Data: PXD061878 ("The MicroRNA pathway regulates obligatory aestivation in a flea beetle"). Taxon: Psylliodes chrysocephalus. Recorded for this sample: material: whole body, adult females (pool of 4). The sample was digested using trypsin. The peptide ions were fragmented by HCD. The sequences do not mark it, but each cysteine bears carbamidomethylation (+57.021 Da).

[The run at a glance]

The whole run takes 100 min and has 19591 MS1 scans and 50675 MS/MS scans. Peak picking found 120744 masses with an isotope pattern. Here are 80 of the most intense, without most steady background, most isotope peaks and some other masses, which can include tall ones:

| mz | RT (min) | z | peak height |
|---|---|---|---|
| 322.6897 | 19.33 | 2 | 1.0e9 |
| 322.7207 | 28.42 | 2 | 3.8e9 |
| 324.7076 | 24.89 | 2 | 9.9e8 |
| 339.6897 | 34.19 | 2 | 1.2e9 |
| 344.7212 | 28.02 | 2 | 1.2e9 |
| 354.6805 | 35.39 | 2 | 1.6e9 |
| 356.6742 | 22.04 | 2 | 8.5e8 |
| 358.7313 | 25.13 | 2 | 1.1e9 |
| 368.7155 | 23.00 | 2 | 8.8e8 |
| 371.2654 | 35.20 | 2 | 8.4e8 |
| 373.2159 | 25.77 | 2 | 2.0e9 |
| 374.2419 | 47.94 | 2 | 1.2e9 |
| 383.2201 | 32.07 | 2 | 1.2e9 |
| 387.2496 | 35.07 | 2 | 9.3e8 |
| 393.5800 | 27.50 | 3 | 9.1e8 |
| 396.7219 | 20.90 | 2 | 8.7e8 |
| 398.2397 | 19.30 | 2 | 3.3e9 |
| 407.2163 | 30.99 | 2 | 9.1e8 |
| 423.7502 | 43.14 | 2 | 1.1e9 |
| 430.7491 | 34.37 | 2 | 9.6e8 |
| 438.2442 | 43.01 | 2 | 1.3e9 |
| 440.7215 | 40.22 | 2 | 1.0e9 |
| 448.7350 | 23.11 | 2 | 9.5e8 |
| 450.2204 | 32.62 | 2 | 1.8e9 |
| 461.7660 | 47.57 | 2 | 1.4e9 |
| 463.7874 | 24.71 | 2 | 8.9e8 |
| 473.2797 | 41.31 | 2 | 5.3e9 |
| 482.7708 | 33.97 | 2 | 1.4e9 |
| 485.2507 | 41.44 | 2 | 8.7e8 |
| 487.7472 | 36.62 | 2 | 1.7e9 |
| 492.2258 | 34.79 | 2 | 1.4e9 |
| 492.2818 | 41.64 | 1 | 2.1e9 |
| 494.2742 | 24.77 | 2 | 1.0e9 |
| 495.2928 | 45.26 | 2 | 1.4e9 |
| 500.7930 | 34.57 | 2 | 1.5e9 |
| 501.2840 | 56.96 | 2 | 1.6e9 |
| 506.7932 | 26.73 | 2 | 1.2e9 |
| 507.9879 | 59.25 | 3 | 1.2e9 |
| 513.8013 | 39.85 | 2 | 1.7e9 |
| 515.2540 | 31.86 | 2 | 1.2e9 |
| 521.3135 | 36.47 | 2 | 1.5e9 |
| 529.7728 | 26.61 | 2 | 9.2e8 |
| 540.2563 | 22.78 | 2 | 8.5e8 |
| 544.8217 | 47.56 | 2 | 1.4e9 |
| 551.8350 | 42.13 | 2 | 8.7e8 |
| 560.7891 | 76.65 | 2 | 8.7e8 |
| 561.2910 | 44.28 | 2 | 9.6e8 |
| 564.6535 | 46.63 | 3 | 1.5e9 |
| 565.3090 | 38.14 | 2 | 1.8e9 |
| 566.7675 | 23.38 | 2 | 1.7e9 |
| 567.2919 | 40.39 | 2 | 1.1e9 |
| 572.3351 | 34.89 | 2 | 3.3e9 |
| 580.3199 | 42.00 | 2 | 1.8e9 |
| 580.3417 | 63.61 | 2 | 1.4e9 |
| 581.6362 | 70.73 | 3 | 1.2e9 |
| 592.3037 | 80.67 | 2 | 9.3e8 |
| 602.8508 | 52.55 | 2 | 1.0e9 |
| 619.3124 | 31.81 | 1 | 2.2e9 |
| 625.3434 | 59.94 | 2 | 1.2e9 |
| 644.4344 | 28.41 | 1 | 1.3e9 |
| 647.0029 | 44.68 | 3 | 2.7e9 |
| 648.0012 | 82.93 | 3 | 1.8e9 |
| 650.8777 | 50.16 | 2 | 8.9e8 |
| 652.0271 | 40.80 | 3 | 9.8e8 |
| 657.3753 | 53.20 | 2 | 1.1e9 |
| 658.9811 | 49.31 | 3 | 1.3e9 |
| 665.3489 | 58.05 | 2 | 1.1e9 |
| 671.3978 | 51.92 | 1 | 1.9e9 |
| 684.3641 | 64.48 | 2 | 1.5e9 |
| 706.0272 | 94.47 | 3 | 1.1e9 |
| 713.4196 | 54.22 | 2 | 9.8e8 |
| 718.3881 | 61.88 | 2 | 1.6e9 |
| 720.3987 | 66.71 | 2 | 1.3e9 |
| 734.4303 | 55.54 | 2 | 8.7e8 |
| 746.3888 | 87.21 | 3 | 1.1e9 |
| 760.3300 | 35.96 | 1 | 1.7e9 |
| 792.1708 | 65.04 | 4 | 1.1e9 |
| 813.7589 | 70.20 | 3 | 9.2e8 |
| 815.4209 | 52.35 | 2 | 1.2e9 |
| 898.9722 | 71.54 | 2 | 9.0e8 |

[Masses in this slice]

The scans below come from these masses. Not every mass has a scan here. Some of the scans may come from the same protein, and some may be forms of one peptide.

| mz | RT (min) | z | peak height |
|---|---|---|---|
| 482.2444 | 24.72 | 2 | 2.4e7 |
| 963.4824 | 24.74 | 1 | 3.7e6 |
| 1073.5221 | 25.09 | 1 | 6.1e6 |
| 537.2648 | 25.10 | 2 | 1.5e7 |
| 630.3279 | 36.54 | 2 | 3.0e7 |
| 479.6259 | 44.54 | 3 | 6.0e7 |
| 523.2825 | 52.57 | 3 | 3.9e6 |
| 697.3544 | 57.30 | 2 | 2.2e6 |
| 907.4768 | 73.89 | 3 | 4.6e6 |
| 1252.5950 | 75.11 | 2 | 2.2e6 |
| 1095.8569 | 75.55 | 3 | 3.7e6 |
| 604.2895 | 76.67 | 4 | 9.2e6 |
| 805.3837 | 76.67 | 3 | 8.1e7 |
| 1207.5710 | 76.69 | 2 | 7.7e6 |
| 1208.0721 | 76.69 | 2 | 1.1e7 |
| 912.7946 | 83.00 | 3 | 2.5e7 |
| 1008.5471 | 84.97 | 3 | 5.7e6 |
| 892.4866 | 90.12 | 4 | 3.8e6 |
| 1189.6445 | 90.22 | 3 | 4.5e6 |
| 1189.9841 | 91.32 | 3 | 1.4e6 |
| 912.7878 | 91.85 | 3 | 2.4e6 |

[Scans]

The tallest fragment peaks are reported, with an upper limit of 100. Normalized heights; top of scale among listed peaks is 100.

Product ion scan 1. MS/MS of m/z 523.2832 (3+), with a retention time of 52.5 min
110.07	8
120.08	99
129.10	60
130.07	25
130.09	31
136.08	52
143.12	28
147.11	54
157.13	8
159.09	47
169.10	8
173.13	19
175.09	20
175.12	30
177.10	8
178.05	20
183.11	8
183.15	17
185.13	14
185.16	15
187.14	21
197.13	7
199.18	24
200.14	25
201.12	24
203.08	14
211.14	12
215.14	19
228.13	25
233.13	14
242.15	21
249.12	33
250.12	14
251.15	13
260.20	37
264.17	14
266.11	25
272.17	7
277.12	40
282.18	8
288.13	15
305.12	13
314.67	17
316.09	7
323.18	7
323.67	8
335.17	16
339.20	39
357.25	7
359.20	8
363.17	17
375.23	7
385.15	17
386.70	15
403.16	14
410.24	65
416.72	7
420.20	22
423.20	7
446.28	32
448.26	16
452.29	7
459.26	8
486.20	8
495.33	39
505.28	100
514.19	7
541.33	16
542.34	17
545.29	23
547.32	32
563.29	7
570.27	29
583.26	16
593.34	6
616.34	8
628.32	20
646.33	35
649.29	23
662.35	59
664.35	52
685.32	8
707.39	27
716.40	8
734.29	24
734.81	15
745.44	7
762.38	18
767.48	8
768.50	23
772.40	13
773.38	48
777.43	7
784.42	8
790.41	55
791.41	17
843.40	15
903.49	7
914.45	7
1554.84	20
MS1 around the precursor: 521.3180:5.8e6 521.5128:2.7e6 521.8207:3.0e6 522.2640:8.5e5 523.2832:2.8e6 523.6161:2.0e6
Marked peaks: 147.11 y1, 260.20 y2, 446.28 y3, 547.32 y4, 662.35 y5, 790.41 y6, 903.49 y7, 646.33 y10++, 563.29 b4, 664.35 b5, 777.43 b6, 129.10 y1-H2O, 130.09 y1-NH3, 772.40 y6-H2O, 773.38 y6-NH3, 386.70 y6-H2O++, 545.29 b4-H2O, 323.67 b5-H2O++, 385.15 int. DTW-H2O, 403.16 int. DTW, 120.08 F immonium, 159.09 W immonium
Proposed peptide: KFWTTLQDTWIK via the M+1 peak
Probability: 99%
Runners-up: nothing close
From: Enoyl-CoA delta isomerase 1, mitochondrial (PSYICH_LOCUS3937, A0A9P0CJ71)

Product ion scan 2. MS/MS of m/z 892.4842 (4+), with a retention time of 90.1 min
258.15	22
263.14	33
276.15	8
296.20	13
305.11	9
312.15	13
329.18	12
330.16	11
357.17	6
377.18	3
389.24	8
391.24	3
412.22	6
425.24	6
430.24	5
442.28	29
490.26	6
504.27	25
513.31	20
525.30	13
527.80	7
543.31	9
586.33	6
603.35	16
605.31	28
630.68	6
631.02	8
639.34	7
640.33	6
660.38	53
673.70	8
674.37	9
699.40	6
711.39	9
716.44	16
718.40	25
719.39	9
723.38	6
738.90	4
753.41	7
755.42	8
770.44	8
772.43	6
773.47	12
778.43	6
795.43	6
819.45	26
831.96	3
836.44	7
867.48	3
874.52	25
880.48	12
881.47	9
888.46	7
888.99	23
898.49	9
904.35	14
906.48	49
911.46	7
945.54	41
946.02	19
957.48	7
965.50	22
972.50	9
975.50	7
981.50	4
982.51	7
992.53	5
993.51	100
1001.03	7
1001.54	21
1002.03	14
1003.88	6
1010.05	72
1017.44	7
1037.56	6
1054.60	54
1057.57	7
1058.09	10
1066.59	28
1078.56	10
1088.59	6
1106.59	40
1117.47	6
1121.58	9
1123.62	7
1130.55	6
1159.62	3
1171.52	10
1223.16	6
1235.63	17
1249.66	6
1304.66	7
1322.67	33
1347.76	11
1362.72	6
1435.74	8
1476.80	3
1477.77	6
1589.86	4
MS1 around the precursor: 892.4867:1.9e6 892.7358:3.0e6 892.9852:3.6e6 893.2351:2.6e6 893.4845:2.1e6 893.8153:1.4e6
Marked peaks: 276.15 y2, 389.24 y3, 504.27 y4, 605.31 y5, 718.40 y6, 819.45 y7, 906.48 y8, 993.51 y9, 1106.59 y10, 1235.63 y11, 1322.67 y12, 1435.74 y13, 258.15 b3, 329.18 b4, 430.24 b5, 543.31 b6, 770.44 b8, 898.49 b9, 1054.60 b10, 527.80 b10++, 1347.76 b13, 831.96 b16++, 888.99 b17++, 945.54 b18++, 1010.05 b19++, 1066.59 b20++, 1589.86 b30++, 888.46 y8-H2O, 975.50 y9-H2O, 1088.59 y10-H2O, 1304.66 y12-H2O, 412.22 b5-H2O, 525.30 b6-H2O, 639.34 b7-H2O, 640.33 b7-NH3, 753.41 b8-NH3, 880.48 b9-H2O, 881.47 b9-NH3, 1037.56 b10-NH3, 1001.03 b19-H2O++, 1001.54 b19-NH3++, 312.15 int. PVN[Deamidated], 357.17 int. NLE
Proposed peptide: TGVATLNLQRPPVN[Deamidated]SLNLEILSEISSTLTDLEK
Probability: 90%
Runners-up: nothing close
From: Enoyl-CoA delta isomerase 1, mitochondrial (PSYICH_LOCUS3937, A0A9P0CJ71)

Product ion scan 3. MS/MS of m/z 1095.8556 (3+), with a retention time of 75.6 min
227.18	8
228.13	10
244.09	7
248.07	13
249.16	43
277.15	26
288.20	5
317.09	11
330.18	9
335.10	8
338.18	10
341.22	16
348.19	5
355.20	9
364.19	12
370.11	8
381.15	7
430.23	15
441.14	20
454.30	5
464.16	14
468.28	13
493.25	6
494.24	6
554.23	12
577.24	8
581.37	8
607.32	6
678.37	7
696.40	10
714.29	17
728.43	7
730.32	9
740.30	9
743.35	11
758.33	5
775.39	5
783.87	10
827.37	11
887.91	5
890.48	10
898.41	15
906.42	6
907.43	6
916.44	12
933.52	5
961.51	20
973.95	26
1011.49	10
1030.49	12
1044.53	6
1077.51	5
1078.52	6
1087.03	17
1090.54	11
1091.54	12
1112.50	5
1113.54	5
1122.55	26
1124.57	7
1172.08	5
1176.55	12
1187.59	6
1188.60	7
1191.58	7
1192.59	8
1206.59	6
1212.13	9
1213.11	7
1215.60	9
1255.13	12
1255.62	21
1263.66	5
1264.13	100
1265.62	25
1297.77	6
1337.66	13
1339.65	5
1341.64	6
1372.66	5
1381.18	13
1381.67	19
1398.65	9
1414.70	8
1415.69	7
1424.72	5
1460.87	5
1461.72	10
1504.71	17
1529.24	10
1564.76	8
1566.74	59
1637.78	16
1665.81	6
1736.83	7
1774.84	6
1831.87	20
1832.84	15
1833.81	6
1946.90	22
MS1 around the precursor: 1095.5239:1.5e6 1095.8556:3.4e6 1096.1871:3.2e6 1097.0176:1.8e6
Marked peaks: 338.18 y2, 714.29 y5, 827.37 y6, 898.41 y7, 1011.49 y8, 1124.57 y9, 1341.64 y11, 1398.65 y12, 1566.74 y14, 783.87 y14++, 1637.78 y15, 1774.84 y16, 1831.87 y17, 916.44 y17++, 1946.90 y18, 973.95 y18++, 1030.49 y19++, 1087.03 y20++, 1122.55 y21++, 1172.08 y22++, 1215.60 y23++, 1264.13 y24++, 1337.66 y25++, 1381.18 y26++, 1504.71 y28++, 277.15 b2, 364.19 b3, 1112.50 b10, 907.43 y17-H2O++, 1078.52 y20-NH3++, 1113.54 y21-H2O++, 1206.59 y23-H2O++, 1255.13 y24-H2O++, 1255.62 y24-NH3++, 1372.66 y26-NH3++, 740.30 b6-H2O, 249.16 a2, 227.18 int. LI, 248.07 int. SC, 317.09 int. SCS-H2O, 335.10 int. SCS, 355.20 int. PSVA, 381.15 int. N[Deamidated]GHA, 468.28 int. PSVAL, 581.37 int. PSVALI
Proposed peptide: LYSCSFPSVALIN[Deamidated]GHAPAGGCLLALSCEYR via the M+1 peak
Probability: 90%
Runners-up: nothing close
From: Enoyl-CoA delta isomerase 1, mitochondrial (PSYICH_LOCUS3937, A0A9P0CJ71)

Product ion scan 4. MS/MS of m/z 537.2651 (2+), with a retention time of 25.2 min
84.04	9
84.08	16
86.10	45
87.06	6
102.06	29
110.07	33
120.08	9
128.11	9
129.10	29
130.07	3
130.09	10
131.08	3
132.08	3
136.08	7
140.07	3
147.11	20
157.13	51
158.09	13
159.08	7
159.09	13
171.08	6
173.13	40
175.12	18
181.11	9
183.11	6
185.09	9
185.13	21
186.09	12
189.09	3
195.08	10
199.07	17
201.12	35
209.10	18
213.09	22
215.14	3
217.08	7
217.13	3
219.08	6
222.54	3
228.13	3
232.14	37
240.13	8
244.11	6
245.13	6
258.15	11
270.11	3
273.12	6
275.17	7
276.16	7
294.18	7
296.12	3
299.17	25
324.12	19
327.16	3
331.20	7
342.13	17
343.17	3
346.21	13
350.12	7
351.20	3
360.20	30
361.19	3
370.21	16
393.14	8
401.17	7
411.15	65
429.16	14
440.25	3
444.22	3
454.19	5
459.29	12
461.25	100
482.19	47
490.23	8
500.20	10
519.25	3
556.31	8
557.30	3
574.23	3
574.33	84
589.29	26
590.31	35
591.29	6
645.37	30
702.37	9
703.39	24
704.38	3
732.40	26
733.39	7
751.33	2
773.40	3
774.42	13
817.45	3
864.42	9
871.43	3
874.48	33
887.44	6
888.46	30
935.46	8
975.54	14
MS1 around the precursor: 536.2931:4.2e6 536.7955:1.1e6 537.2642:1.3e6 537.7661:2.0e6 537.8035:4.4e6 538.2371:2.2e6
Marked peaks: 175.12 y1, 232.14 y2, 360.20 y3, 461.25 y4, 574.33 y5, 645.37 y6, 732.40 y7, 213.09 b2, 342.13 b3, 429.16 b4, 500.20 b5, 158.09 y1-NH3, 343.17 y3-NH3, 444.22 y4-NH3, 557.30 y5-NH3, 195.08 b2-H2O, 324.12 b3-H2O, 411.15 b4-H2O, 482.19 b5-H2O, 84.04 a1, 185.09 a2, 401.17 a4, 131.08 int. SA-CO, 157.13 int. AL-CO, 159.08 int. SA, 185.13 int. AL, 186.09 int. QG, 189.09 int. ES-CO, 199.07 int. ES-H2O, 215.14 int. LT, 217.08 int. ES, 86.10 L/I immonium, 102.06 E immonium
Proposed peptide: [Gln->pyro-Glu]-QTESALTQGR
Probability: 99%
Runners-up: nothing close
From: Enoyl-CoA delta isomerase 1, mitochondrial (PSYICH_LOCUS3937, A0A9P0CJ71)
Likely also present: VTGNIMLAQK [z=2] - 147.11 y1, 201.12 b2, 258.15 b3, 275.17 y2, 346.21 y3, 459.29 y4, 874.48 y8

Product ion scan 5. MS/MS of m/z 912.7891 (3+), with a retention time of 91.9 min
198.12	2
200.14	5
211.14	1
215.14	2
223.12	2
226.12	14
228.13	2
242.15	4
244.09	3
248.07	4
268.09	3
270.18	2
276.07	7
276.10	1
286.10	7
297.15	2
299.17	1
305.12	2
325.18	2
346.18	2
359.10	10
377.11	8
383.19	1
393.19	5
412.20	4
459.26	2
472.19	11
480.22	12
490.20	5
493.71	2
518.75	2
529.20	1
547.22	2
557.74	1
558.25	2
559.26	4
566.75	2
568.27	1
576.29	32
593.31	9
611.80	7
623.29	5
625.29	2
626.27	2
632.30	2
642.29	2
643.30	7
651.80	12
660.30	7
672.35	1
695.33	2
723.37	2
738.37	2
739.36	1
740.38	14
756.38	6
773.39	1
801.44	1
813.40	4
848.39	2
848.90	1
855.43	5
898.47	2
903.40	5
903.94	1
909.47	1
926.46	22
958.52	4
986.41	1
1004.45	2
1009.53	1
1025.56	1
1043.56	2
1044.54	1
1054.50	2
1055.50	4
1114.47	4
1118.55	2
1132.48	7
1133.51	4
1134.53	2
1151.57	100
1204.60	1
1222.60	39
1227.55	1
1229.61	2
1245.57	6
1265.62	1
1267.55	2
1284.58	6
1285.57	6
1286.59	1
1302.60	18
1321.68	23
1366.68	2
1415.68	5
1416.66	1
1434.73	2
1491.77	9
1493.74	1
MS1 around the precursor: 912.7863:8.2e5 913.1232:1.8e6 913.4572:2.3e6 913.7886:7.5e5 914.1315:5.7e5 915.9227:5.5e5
Marked peaks: 393.19 y3, 480.22 y4, 593.31 y5, 297.15 y5++, 740.38 y6, 926.46 y7, 1054.50 y8, 1151.57 y9, 576.29 y9++, 1222.60 y10, 611.80 y10++, 1321.68 y11, 1434.73 y12, 1491.77 y13, 276.07 b2, 377.11 b3, 490.20 b4, 547.22 b5, 660.30 b6, 903.40 b8, 1004.45 b9, 1132.48 b10, 1245.57 b11, 1302.60 b12, 1415.68 b13, 518.75 y8-H2O++, 1134.53 y9-NH3, 1204.60 y10-H2O, 359.10 b3-H2O, 472.19 b4-H2O, 529.20 b5-H2O, 642.29 b6-H2O, 986.41 b9-H2O, 1114.47 b10-H2O, 1227.55 b11-H2O, 1284.58 b12-H2O, 1285.57 b12-NH3, 248.07 a2, 198.12 int. PQ-CO, 200.14 int. LN-CO, 215.14 int. TI, 226.12 int. PQ, 228.13 int. LN, 242.15 int. QL, 244.09 int. NE, 270.18 int. GIV, 299.17 int. QLG, 412.20 int. PQW, 559.26 int. PQWF, 672.35 int. PQWFI
Proposed peptide: N[Deamidated]CTIGLNETQLGIVAPQWFISSMR
Probability: 99%
Runners-up: nothing close
From: Enoyl-CoA delta isomerase 1, mitochondrial (PSYICH_LOCUS3937, A0A9P0CJ71)

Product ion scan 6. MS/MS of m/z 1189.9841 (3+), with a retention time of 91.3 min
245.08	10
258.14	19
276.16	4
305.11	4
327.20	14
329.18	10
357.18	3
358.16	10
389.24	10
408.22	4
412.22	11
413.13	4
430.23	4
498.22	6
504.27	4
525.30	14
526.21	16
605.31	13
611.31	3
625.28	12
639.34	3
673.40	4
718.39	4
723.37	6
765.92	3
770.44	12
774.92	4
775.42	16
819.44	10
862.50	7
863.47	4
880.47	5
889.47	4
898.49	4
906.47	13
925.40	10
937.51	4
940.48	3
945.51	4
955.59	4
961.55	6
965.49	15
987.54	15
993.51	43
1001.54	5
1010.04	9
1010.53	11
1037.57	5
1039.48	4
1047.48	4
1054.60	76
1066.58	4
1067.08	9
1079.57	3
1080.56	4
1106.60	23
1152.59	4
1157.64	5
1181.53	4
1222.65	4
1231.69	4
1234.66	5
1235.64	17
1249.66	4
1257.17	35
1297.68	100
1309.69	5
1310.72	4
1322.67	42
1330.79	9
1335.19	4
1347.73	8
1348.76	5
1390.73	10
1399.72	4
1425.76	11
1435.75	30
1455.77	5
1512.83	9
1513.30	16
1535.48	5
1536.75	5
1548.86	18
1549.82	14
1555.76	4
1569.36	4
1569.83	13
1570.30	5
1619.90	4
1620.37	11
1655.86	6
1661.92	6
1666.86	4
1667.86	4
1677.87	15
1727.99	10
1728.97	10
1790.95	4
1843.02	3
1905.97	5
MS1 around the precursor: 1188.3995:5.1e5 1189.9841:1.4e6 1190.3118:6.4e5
Marked peaks: 276.16 y2, 389.24 y3, 504.27 y4, 605.31 y5, 718.39 y6, 819.44 y7, 906.47 y8, 993.51 y9, 1106.60 y10, 1235.64 y11, 1322.67 y12, 1435.75 y13, 1548.86 y14, 774.92 y14++, 1677.87 y15, 1790.95 y16, 1257.17 y23++, 1335.19 y24++, 1455.77 y26++, 1512.83 y27++, 1569.36 y28++, 1619.90 y29++, 258.14 b3, 329.18 b4, 430.23 b5, 770.44 b8, 898.49 b9, 1054.60 b10, 1549.82 b15, 775.42 b15++, 945.51 b18++, 1010.04 b19++, 1066.58 b20++, 889.47 y8-NH3, 765.92 y14-H2O++, 1390.73 y25-NH3++, 412.22 b5-H2O, 525.30 b6-H2O, 639.34 b7-H2O, 880.47 b9-H2O, 1037.57 b10-NH3, 1231.69 b12-NH3, 1001.54 b19-NH3++, 1157.64 b22-H2O++, 1222.65 b23-NH3++, 357.18 int. NLE, 358.16 int. DLE, 1067.08 b20++ isotope
Proposed peptide: TGVATLNLQRPPVN[Deamidated]SLNLEILSEISSTLTDLEK via the M+1 peak
Probability: 90%
Runners-up: nothing close
From: Enoyl-CoA delta isomerase 1, mitochondrial (PSYICH_LOCUS3937, A0A9P0CJ71)

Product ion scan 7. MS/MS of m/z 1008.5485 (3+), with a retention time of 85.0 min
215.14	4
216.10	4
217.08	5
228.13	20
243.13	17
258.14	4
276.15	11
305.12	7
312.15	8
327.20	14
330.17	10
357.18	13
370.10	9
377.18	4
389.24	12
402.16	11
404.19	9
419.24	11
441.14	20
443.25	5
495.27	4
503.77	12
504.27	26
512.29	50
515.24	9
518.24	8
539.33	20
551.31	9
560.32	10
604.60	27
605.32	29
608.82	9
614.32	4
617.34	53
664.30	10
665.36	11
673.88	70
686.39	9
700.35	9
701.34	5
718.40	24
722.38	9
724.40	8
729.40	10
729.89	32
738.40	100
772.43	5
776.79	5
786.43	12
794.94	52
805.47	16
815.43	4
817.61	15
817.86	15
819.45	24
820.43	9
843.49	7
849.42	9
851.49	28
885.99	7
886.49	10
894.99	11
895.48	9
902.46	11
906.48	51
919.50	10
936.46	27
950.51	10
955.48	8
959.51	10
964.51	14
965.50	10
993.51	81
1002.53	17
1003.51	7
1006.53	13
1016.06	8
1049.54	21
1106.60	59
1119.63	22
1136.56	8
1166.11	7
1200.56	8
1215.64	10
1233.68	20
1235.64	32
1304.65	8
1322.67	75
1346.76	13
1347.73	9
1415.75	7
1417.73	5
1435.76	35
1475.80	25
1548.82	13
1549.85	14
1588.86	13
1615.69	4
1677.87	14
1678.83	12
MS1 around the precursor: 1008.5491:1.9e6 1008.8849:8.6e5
Compared with scan 2, this peptide measures about 543.28 Da lighter. Shared peaks include scan 2's y6, y7, y8, y9, y10, y11, y12 and y13. Moved by the same mass, divided by the ion's charge: scan 2's b16++ to 560.32 (b10++ here), b17++ to 617.34 (b11++ here), b18++ to 673.88 (b12++ here), b19++ to 738.40 (b13++ here), b20++ to 794.94 (b14++ here).
Marked peaks: 276.15 y2, 389.24 y3, 504.27 y4, 605.32 y5, 718.40 y6, 819.45 y7, 906.48 y8, 993.51 y9, 1106.60 y10, 1235.64 y11, 1322.67 y12, 1435.76 y13, 1548.82 y14, 1677.87 y15, 228.13 b2, 512.29 b4, 805.47 b7, 919.50 b8, 1006.53 b9, 503.77 b9++, 1119.63 b10, 560.32 b10++, 1233.68 b11, 617.34 b11++, 1346.76 b12, 673.88 b12++, 1475.80 b13, 738.40 b13++, 1588.86 b14, 794.94 b14++, 851.49 b15++, 894.99 b16++, 959.51 b17++, 1016.06 b18++, 258.14 y2-H2O, 1304.65 y12-H2O, 1417.73 y13-H2O, 495.27 b4-NH3, 551.31 b10-H2O++, 1215.64 b11-H2O, 608.82 b11-NH3++, 665.36 b12-NH3++, 729.40 b13-H2O++, 729.89 b13-NH3++, 786.43 b14-NH3++, 885.99 b16-H2O++, 886.49 b16-NH3++, 950.51 b17-H2O++, 1002.53 prec-H2O+++, 215.14 int. TL, 217.08 int. SE, 243.13 int. LE, 312.15 int. LSE-H2O, 330.17 int. LSE, 357.18 int. NLE, 443.25 int. EILS
Proposed peptide: NLQRPPVNSLNLEILSEISSTLTDLEK
Probability: 99%
Runners-up: nothing close
From: Enoyl-CoA delta isomerase 1, mitochondrial (PSYICH_LOCUS3937, A0A9P0CJ71)

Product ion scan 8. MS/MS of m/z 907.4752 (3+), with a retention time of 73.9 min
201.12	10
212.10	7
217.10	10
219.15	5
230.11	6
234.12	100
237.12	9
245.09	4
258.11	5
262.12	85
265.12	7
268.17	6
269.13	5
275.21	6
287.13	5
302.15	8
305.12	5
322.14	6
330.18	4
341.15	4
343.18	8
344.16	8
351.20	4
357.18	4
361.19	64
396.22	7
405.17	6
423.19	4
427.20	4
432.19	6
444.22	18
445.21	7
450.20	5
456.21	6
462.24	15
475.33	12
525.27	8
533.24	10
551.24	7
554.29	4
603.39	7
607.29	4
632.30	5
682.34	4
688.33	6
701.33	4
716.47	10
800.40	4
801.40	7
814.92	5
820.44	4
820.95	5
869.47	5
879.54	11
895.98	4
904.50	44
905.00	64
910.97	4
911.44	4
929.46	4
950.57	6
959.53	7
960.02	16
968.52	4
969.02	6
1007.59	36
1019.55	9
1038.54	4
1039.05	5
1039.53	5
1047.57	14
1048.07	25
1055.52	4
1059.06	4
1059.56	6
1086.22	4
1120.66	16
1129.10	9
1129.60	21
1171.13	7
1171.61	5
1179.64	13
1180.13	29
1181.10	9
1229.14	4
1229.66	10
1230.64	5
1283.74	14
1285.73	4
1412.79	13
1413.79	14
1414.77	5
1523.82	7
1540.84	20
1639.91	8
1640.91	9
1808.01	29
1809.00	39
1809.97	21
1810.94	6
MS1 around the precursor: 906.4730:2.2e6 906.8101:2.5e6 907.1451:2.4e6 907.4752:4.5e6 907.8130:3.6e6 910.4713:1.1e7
Marked peaks: 275.21 y2, 475.33 y4, 603.39 y5, 716.47 y6, 879.54 y7, 950.57 y8, 1007.59 y9, 1120.66 y10, 1283.74 y11, 1412.79 y12, 1540.84 y13, 1639.91 y14, 1808.01 y16, 904.50 y16++, 969.02 y17++, 1019.55 y18++, 1048.07 y19++, 1129.60 y20++, 1180.13 y21++, 1229.66 y22++, 262.12 b2, 361.19 b3, 462.24 b4, 1523.82 y13-NH3, 895.98 y16-NH3++, 960.02 y17-H2O++, 1039.05 y19-H2O++, 1039.53 y19-NH3++, 1171.13 y21-H2O++, 1171.61 y21-NH3++, 245.09 b2-NH3, 343.18 b3-H2O, 344.16 b3-NH3, 444.22 b4-H2O, 445.21 b4-NH3, 607.29 b5-H2O, 234.12 a2, 201.12 int. VT, 230.11 int. QE-CO, 237.12 int. TY-CO, 258.11 int. QE, 265.12 int. TY, 268.17 int. PAV, 322.14 int. TYG, 357.18 int. VQE, 396.22 int. PAVQ, 423.19 int. TYGT, 525.27 int. PAVQE, 688.33 int. PAVQEY, 905.00 y16++ isotope, 1413.79 y12 isotope, 1640.91 y14 isotope
Proposed peptide: NFVTYGTQ[Deamidated]PAVQEYLGAYLQSLKK via the M+1 peak
Probability: 60%
Runners-up: NFVTYGTQPAVQEYLGAYLQSLKK via the M+2 peak (20%); NFVTYGTQPAVQ[Deamidated]EYLGAYLQSLKK via the M+1 peak (5%)
From: Enoyl-CoA delta isomerase 1, mitochondrial (PSYICH_LOCUS3937, A0A9P0CJ71)

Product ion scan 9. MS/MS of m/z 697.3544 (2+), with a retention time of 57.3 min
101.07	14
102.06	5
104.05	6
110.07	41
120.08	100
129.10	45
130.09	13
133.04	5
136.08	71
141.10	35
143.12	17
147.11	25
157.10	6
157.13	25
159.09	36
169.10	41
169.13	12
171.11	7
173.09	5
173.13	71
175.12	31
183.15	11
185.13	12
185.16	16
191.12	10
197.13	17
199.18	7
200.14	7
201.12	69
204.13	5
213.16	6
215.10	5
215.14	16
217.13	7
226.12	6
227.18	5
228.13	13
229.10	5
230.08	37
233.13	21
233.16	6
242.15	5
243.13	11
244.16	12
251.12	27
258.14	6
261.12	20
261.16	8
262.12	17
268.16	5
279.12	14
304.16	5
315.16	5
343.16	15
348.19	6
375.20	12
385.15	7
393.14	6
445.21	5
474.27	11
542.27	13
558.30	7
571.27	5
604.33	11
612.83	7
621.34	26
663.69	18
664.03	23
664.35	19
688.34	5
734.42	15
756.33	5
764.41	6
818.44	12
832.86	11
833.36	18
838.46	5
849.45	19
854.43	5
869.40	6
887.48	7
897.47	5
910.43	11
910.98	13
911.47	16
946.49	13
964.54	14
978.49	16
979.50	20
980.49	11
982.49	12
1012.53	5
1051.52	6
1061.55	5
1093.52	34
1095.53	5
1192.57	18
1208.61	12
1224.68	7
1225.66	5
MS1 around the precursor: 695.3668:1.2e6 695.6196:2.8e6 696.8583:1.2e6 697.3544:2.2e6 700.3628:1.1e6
Marked peaks: 175.12 y1, 304.16 y2, 375.20 y3, 474.27 y4, 621.34 y5, 734.42 y6, 849.45 y7, 978.49 y8, 1093.52 y9, 1192.57 y10, 201.12 b2, 173.13 a2, 688.34 prec-NH3++, 102.06 E immonium, 120.08 F immonium
Proposed peptide: SLVDEDIFVAER via the M+1 peak
Probability: 99%
Runners-up: nothing close
From: Pescadillo homolog (PSYICH_LOCUS4089, A0A9P0CFJ6)

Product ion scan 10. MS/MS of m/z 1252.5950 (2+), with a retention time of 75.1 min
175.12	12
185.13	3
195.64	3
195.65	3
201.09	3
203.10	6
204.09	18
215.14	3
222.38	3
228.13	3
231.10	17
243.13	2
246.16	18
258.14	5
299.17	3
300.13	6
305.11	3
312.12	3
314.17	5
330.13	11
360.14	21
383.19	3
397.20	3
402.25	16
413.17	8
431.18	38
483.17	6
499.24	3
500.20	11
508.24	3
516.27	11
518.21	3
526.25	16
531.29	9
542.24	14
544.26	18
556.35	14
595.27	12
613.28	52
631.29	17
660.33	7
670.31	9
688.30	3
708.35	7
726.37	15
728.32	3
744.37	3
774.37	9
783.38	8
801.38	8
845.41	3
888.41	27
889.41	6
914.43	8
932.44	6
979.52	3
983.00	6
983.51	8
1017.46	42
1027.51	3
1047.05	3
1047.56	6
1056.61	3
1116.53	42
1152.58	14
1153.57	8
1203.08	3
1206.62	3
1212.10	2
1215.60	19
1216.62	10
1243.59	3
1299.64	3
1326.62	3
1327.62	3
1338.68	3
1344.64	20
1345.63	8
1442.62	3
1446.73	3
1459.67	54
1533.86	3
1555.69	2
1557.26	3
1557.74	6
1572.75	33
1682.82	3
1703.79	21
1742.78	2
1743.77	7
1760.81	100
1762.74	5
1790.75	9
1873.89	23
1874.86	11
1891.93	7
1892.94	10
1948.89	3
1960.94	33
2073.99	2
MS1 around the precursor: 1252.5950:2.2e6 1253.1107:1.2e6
Marked peaks: 175.12 y1, 246.16 y2, 402.25 y4, 531.29 y5, 660.33 y6, 774.37 y7, 888.41 y8, 1017.46 y9, 1116.53 y10, 1215.60 y11, 1344.64 y12, 1459.67 y13, 1572.75 y14, 1703.79 y15, 1760.81 y16, 1873.89 y17, 1960.94 y18, 2073.99 y19, 231.10 b2, 360.14 b3, 431.18 b4, 544.26 b5, 631.29 b6, 744.37 b7, 932.44 b9, 1326.62 y12-H2O, 1327.62 y12-NH3, 1743.77 y16-NH3, 413.17 b4-H2O, 526.25 b5-H2O, 613.28 b6-H2O, 726.37 b7-H2O, 783.38 b8-H2O, 914.43 b9-H2O, 1027.51 b10-H2O, 203.10 a2, 516.27 a5, 1243.59 prec-H2O++, 185.13 int. AL, 201.09 int. EA, 228.13 int. GVA, 258.14 int. SIG, 314.17 int. EAL
Proposed peptide: TEEALSIGMIDEVVENNEEGVAR
Probability: 99%
Runners-up: nothing close
From: Enoyl-CoA delta isomerase 1, mitochondrial (PSYICH_LOCUS3937, A0A9P0CJ71)

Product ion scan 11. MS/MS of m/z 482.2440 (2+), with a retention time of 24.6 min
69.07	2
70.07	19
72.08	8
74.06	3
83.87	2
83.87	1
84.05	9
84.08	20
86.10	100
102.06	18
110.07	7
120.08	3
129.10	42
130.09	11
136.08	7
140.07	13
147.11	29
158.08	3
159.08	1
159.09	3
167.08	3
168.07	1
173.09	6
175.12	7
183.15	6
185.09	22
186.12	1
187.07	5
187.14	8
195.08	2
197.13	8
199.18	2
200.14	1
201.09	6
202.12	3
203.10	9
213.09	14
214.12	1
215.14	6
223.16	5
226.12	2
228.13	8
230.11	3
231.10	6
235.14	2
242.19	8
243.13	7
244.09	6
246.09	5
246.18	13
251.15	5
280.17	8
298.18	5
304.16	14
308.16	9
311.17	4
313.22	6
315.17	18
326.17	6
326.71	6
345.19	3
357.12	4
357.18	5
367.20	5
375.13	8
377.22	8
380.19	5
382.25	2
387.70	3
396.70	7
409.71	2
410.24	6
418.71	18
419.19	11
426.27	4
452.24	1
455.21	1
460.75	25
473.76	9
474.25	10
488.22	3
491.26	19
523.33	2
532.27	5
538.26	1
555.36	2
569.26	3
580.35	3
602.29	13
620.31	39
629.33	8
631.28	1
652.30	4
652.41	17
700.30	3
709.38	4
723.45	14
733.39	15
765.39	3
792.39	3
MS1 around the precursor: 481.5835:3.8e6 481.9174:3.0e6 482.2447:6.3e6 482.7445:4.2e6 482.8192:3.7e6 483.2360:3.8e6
Marked peaks: 147.11 y1, 246.18 y2, 377.22 y3, 491.26 y4, 620.31 y5, 733.39 y6, 367.20 y6++, 231.10 b2, 129.10 y1-H2O, 130.09 y1-NH3, 602.29 y5-H2O, 213.09 b2-H2O, 326.17 b3-H2O, 455.21 b4-H2O, 569.26 b5-H2O, 700.30 b6-H2O, 102.06 a1, 203.10 a2, 357.12 int. ENM-H2O, 357.18 int. IEN, 375.13 int. ENM, 488.22 int. IENM, 72.08 V immonium, 74.06 T immonium, 84.05 E-H2O immonium, 84.08 K-NH3 immonium, 86.10 L/I immonium
Proposed peptide: ETIENMVK
Probability: 99%
Runners-up: nothing close
From: Enoyl-CoA delta isomerase 1, mitochondrial (PSYICH_LOCUS3937, A0A9P0CJ71)

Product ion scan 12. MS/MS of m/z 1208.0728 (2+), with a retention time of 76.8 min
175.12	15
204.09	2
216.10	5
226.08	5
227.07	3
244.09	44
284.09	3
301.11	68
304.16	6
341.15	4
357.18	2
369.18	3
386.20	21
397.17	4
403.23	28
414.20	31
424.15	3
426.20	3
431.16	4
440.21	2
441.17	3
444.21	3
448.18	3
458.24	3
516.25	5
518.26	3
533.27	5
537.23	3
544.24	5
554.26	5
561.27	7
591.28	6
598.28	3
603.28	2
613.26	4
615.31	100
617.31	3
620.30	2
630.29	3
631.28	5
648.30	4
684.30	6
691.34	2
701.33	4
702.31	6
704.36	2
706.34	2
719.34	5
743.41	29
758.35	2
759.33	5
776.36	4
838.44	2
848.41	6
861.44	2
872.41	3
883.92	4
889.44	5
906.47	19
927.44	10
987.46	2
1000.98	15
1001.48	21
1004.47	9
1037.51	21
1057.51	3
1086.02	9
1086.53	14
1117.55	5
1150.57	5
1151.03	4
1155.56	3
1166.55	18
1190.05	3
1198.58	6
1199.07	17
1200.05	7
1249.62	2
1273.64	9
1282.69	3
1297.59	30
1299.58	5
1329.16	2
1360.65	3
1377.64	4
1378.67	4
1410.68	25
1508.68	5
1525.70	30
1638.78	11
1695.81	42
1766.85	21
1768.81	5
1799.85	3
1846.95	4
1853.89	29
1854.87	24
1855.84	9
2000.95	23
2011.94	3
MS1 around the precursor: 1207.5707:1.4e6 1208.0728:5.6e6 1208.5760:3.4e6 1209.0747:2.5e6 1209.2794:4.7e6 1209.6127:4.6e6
Marked peaks: 175.12 y1, 304.16 y2, 403.23 y3, 518.26 y4, 615.31 y5, 743.41 y6, 906.47 y7, 1037.51 y8, 1166.55 y9, 1297.59 y10, 1410.68 y11, 1525.70 y12, 1638.78 y13, 1695.81 y14, 848.41 y14++, 1766.85 y15, 883.92 y15++, 1853.89 y16, 927.44 y16++, 2000.95 y17, 1000.98 y17++, 1057.51 y18++, 1086.02 y19++, 244.09 b2, 301.11 b3, 414.20 b4, 561.27 b5, 648.30 b6, 719.34 b7, 776.36 b8, 889.44 b9, 1004.47 b10, 1117.55 b11, 1377.64 b13, 1508.68 b14, 1799.85 b16, 386.20 y3-NH3, 598.28 y5-NH3, 226.08 b2-H2O, 227.07 b2-NH3, 284.09 b3-NH3, 397.17 b4-NH3, 544.24 b5-NH3, 630.29 b6-H2O, 631.28 b6-NH3, 701.33 b7-H2O, 702.31 b7-NH3, 758.35 b8-H2O, 759.33 b8-NH3, 872.41 b9-NH3, 216.10 a2, 533.27 a5, 691.34 a7, 1199.07 prec-NH3++, 357.18 int. AGLD, 1001.48 y17++ isotope, 1086.53 y19++ isotope
Proposed peptide: NEGIFSAGLDIMEMYKPDVER via the M+1 peak
Probability: 99%
Runners-up: nothing close
From: Enoyl-CoA delta isomerase 1, mitochondrial (PSYICH_LOCUS3937, A0A9P0CJ71)

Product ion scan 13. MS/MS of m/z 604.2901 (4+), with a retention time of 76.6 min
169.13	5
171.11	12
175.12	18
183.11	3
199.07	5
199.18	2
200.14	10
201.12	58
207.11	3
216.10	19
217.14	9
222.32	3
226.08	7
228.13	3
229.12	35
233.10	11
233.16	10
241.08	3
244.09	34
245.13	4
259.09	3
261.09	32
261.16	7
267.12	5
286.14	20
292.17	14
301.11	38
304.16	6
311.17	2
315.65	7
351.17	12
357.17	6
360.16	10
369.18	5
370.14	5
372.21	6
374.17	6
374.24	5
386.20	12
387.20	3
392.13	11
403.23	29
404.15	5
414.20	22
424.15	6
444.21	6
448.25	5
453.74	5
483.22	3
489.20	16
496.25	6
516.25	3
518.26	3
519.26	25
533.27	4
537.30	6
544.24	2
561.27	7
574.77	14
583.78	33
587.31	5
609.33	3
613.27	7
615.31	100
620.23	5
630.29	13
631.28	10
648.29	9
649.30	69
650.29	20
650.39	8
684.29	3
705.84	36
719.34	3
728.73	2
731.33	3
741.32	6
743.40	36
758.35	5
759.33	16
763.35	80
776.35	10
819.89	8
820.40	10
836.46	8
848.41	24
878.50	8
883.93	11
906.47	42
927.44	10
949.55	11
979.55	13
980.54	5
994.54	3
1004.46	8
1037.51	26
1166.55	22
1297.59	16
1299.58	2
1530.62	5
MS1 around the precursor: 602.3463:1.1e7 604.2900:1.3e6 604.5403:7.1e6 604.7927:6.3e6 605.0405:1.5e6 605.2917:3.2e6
Marked peaks: 175.12 y1, 304.16 y2, 403.23 y3, 518.26 y4, 615.31 y5, 743.40 y6, 372.21 y6++, 906.47 y7, 453.74 y7++, 1037.51 y8, 519.26 y8++, 1166.55 y9, 583.78 y9++, 1297.59 y10, 649.30 y10++, 705.84 y11++, 763.35 y12++, 819.89 y13++, 848.41 y14++, 883.93 y15++, 927.44 y16++, 244.09 b2, 301.11 b3, 414.20 b4, 561.27 b5, 648.29 b6, 719.34 b7, 776.35 b8, 1004.46 b10, 386.20 y3-NH3, 574.77 y9-H2O++, 226.08 b2-H2O, 544.24 b5-NH3, 630.29 b6-H2O, 758.35 b8-H2O, 759.33 b8-NH3, 216.10 a2, 533.27 a5, 171.11 int. GI, 201.12 int. LD-CO, 217.14 int. IM-CO, 229.12 int. LD, 233.10 int. ME-CO, 233.16 int. IF-CO, 245.13 int. IM, 261.09 int. ME, 261.16 int. IF, 286.14 int. GLD, 292.17 int. YK, 357.17 int. AGLD, 360.16 int. DIM, 374.17 int. IME, 392.13 int. MEM, 489.20 int. DIME
Proposed peptide: NEGIFSAGLDIMEMYKPDVER
Probability: 99%
Runners-up: nothing close
From: Enoyl-CoA delta isomerase 1, mitochondrial (PSYICH_LOCUS3937, A0A9P0CJ71)

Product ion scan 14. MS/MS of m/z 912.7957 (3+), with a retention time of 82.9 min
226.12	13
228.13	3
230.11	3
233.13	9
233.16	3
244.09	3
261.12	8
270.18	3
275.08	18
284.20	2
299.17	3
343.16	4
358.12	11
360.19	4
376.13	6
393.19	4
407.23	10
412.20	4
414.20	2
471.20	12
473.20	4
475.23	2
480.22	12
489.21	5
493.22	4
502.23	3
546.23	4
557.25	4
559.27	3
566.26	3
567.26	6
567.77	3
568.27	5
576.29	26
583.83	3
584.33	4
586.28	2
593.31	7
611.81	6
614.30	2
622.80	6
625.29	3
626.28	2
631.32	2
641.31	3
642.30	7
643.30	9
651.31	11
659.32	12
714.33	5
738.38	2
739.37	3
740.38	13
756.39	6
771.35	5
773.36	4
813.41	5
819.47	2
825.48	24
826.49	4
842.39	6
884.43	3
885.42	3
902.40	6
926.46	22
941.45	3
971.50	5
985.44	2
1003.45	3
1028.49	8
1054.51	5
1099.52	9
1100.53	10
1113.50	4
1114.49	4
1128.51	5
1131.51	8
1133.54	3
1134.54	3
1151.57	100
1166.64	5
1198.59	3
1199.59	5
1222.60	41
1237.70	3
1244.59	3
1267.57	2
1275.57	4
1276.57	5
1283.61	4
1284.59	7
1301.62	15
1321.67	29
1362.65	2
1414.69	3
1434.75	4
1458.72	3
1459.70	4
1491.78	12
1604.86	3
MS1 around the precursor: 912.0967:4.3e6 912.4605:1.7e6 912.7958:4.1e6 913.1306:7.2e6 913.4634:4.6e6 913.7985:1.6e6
Marked peaks: 393.19 y3, 480.22 y4, 593.31 y5, 740.38 y6, 926.46 y7, 1054.51 y8, 1151.57 y9, 576.29 y9++, 1222.60 y10, 611.81 y10++, 1321.67 y11, 1434.75 y12, 1491.78 y13, 1604.86 y14, 275.08 b2, 376.13 b3, 489.21 b4, 546.23 b5, 659.32 b6, 773.36 b7, 902.40 b8, 1003.45 b9, 1131.51 b10, 1244.59 b11, 1301.62 b12, 1414.69 b13, 1134.54 y9-NH3, 567.77 y9-NH3++, 358.12 b3-H2O, 471.20 b4-H2O, 641.31 b6-H2O, 985.44 b9-H2O, 1113.50 b10-H2O, 1114.49 b10-NH3, 1283.61 b12-H2O, 1284.59 b12-NH3, 631.32 a6, 226.12 int. PQ, 228.13 int. LN, 230.11 int. TQ, 244.09 int. NE, 270.18 int. GIV, 284.20 int. IGL, 299.17 int. QLG, 412.20 int. PQW, 414.20 int. GLNE, 473.20 int. NETQ, 559.27 int. PQWF
Proposed peptide: NCTIGLNETQLGIVAPQWFISSMR via the M+1 peak
Probability: 99%
Runners-up: nothing close
From: Enoyl-CoA delta isomerase 1, mitochondrial (PSYICH_LOCUS3937, A0A9P0CJ71)

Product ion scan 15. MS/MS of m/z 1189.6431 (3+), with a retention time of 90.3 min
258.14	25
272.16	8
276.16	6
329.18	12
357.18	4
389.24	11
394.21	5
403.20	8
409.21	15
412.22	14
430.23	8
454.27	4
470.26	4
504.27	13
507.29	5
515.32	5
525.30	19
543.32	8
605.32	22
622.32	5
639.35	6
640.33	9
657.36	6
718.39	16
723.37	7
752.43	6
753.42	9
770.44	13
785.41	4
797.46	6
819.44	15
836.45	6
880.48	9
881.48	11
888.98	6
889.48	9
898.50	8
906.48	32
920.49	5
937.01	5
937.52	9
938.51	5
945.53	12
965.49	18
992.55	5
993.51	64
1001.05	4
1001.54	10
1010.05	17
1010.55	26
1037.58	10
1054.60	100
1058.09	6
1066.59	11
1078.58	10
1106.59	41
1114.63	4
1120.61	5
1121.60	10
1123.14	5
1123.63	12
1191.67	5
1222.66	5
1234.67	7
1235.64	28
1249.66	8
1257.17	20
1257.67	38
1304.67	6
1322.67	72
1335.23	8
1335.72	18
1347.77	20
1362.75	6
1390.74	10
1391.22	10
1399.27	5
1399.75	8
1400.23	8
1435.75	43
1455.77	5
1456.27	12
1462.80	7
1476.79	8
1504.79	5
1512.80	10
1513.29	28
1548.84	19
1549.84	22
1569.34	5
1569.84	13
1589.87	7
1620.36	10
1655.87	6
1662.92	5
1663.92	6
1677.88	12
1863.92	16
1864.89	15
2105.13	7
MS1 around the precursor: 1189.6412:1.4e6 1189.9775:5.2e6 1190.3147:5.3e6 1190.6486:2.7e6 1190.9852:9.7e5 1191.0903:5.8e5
The same neutral mass as scan 2, in a different charge state and at about the same time. Shared peaks include that scan's y6, y7, y8, y9, y10, y11, y12 and y13.
Marked peaks: 276.16 y2, 389.24 y3, 504.27 y4, 605.32 y5, 718.39 y6, 819.44 y7, 906.48 y8, 993.51 y9, 1106.59 y10, 1235.64 y11, 1322.67 y12, 1435.75 y13, 1548.84 y14, 1677.88 y15, 2105.13 y19, 1257.17 y23++, 1335.23 y24++, 1455.77 y26++, 1512.80 y27++, 1569.34 y28++, 258.14 b3, 329.18 b4, 430.23 b5, 543.32 b6, 657.36 b7, 770.44 b8, 898.50 b9, 1054.60 b10, 1347.77 b13, 1462.80 b14, 1549.84 b15, 1662.92 b16, 888.98 b17++, 945.53 b18++, 1010.05 b19++, 1066.59 b20++, 1123.14 b21++, 1304.67 y12-H2O, 1390.74 y25-NH3++, 412.22 b5-H2O, 525.30 b6-H2O, 639.35 b7-H2O, 640.33 b7-NH3, 752.43 b8-H2O, 753.42 b8-NH3, 880.48 b9-H2O, 881.48 b9-NH3, 1037.58 b10-NH3, 937.01 b18-NH3++, 1001.05 b19-H2O++, 1001.54 b19-NH3++, 1058.09 b20-NH3++, 1114.63 b21-NH3++, 1222.66 b23-NH3++, 515.32 a6, 272.16 int. VAT, 357.18 int. NLE, 409.21 int. PPVN[Deamidated], 470.26 int. LNLE, 889.48 b17++ isotope, 937.52 b18-NH3++ isotope, 1010.55 b19++ isotope, 1257.67 y23++ isotope, 1335.72 y24++ isotope, 1456.27 y26++ isotope, 1513.29 y27++ isotope, 1569.84 y28++ isotope, 1663.92 b16 isotope
Proposed peptide: TGVATLNLQRPPVN[Deamidated]SLNLEILSEISSTLTDLEK
Probability: 98%
Runners-up: nothing close
From: Enoyl-CoA delta isomerase 1, mitochondrial (PSYICH_LOCUS3937, A0A9P0CJ71)

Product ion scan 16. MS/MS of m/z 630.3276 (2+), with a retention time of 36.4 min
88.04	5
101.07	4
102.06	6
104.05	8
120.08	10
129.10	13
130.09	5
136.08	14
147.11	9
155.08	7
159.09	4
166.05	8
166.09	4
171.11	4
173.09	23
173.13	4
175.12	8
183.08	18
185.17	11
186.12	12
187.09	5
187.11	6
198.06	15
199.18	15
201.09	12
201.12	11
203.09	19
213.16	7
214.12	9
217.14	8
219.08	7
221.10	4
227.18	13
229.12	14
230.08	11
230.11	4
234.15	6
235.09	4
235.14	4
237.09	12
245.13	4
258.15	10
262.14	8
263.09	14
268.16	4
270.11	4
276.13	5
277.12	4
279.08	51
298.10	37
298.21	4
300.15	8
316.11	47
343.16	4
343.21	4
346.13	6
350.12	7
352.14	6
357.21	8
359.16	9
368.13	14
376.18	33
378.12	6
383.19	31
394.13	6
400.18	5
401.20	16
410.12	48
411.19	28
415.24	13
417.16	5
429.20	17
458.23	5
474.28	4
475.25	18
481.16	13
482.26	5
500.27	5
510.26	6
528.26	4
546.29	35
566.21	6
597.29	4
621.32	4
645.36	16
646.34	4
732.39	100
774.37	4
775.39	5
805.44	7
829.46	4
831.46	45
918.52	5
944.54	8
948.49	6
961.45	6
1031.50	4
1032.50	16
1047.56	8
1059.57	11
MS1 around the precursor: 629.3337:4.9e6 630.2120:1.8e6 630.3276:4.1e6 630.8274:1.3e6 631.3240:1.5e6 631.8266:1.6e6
Marked peaks: 147.11 y1, 262.14 y2, 376.18 y3, 475.25 y4, 546.29 y5, 645.36 y6, 732.39 y7, 831.46 y8, 944.54 y9, 1059.57 y10, 201.09 b2, 316.11 b3, 429.20 b4, 528.26 b5, 129.10 y1-H2O, 130.09 y1-NH3, 359.16 y3-NH3, 458.23 y4-NH3, 183.08 b2-H2O, 298.10 b3-H2O, 411.19 b4-H2O, 510.26 b5-H2O, 597.29 b6-H2O, 102.06 a1, 173.09 a2, 401.20 a4, 500.27 a5, 171.11 int. VA, 185.17 int. LV-CO, 186.12 int. VN-CO, 187.11 int. VS, 201.12 int. N[Deamidated]L-CO, 213.16 int. LV, 214.12 int. VN, 229.12 int. N[Deamidated]L, 258.15 int. SVA, 300.15 int. AN[Deamidated]L, 357.21 int. VSVA, 400.18 int. AVND, 88.04 D immonium
Proposed peptide: EAN[Deamidated]LVSVAVNDK
Probability: 99%
Runners-up: nothing close
From: Enoyl-CoA delta isomerase 1, mitochondrial (PSYICH_LOCUS3937, A0A9P0CJ71)

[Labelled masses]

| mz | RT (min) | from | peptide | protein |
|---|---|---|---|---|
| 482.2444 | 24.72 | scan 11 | ETIENMVK | Enoyl-CoA delta isomerase 1, mitochondrial (A0A9P0CJ71) |
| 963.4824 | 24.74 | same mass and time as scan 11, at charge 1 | ETIENMVK | Enoyl-CoA delta isomerase 1, mitochondrial (A0A9P0CJ71) |
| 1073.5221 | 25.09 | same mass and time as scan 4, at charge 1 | [Gln->pyro-Glu]-QTESALTQGR | Enoyl-CoA delta isomerase 1, mitochondrial (A0A9P0CJ71) |
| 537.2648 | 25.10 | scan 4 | [Gln->pyro-Glu]-QTESALTQGR | Enoyl-CoA delta isomerase 1, mitochondrial (A0A9P0CJ71) |
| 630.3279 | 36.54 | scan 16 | EAN[Deamidated]LVSVAVNDK | Enoyl-CoA delta isomerase 1, mitochondrial (A0A9P0CJ71) |
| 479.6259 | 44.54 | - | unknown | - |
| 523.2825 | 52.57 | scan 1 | KFWTTLQDTWIK via the M+1 peak | Enoyl-CoA delta isomerase 1, mitochondrial (A0A9P0CJ71) |
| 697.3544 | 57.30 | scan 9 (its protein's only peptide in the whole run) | SLVDEDIFVAER via the M+1 peak | Pescadillo homolog (A0A9P0CFJ6) (rests on one peptide) |
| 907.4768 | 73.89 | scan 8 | NFVTYGTQ[Deamidated]PAVQEYLGAYLQSLKK via the M+1 peak (uncertain) | Enoyl-CoA delta isomerase 1, mitochondrial (A0A9P0CJ71) |
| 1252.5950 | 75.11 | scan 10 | TEEALSIGMIDEVVENNEEGVAR | Enoyl-CoA delta isomerase 1, mitochondrial (A0A9P0CJ71) |
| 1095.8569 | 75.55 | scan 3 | LYSCSFPSVALIN[Deamidated]GHAPAGGCLLALSCEYR via the M+1 peak | Enoyl-CoA delta isomerase 1, mitochondrial (A0A9P0CJ71) |
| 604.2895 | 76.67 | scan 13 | NEGIFSAGLDIMEMYKPDVER | Enoyl-CoA delta isomerase 1, mitochondrial (A0A9P0CJ71) |
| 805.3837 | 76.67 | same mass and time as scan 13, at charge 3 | NEGIFSAGLDIMEMYKPDVER | Enoyl-CoA delta isomerase 1, mitochondrial (A0A9P0CJ71) |
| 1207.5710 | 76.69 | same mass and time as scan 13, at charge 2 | NEGIFSAGLDIMEMYKPDVER | Enoyl-CoA delta isomerase 1, mitochondrial (A0A9P0CJ71) |
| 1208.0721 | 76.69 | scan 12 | NEGIFSAGLDIMEMYKPDVER via the M+1 peak | Enoyl-CoA delta isomerase 1, mitochondrial (A0A9P0CJ71) |
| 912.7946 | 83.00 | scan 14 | NCTIGLNETQLGIVAPQWFISSMR via the M+1 peak | Enoyl-CoA delta isomerase 1, mitochondrial (A0A9P0CJ71) |
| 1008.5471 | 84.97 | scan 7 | NLQRPPVNSLNLEILSEISSTLTDLEK | Enoyl-CoA delta isomerase 1, mitochondrial (A0A9P0CJ71) |
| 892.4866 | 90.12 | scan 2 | TGVATLNLQRPPVN[Deamidated]SLNLEILSEISSTLTDLEK | Enoyl-CoA delta isomerase 1, mitochondrial (A0A9P0CJ71) |
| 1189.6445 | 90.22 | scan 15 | TGVATLNLQRPPVN[Deamidated]SLNLEILSEISSTLTDLEK | Enoyl-CoA delta isomerase 1, mitochondrial (A0A9P0CJ71) |
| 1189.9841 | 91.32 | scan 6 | TGVATLNLQRPPVN[Deamidated]SLNLEILSEISSTLTDLEK via the M+1 peak | Enoyl-CoA delta isomerase 1, mitochondrial (A0A9P0CJ71) |
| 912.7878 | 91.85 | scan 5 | N[Deamidated]CTIGLNETQLGIVAPQWFISSMR | Enoyl-CoA delta isomerase 1, mitochondrial (A0A9P0CJ71) |

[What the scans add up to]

- Scans 1, 2, 3, 4, 5, 6, 7, 8, 10, 11, 12, 13, 14, 15 and 16: 11 peptides of Enoyl-CoA delta isomerase 1, mitochondrial (PSYICH_LOCUS3937, A0A9P0CJ71). These scans cover residues 22-66, 78-98, 101-142, 147-170, 177-186, 190-212, 238-245 and 253-276 of its 280 residues.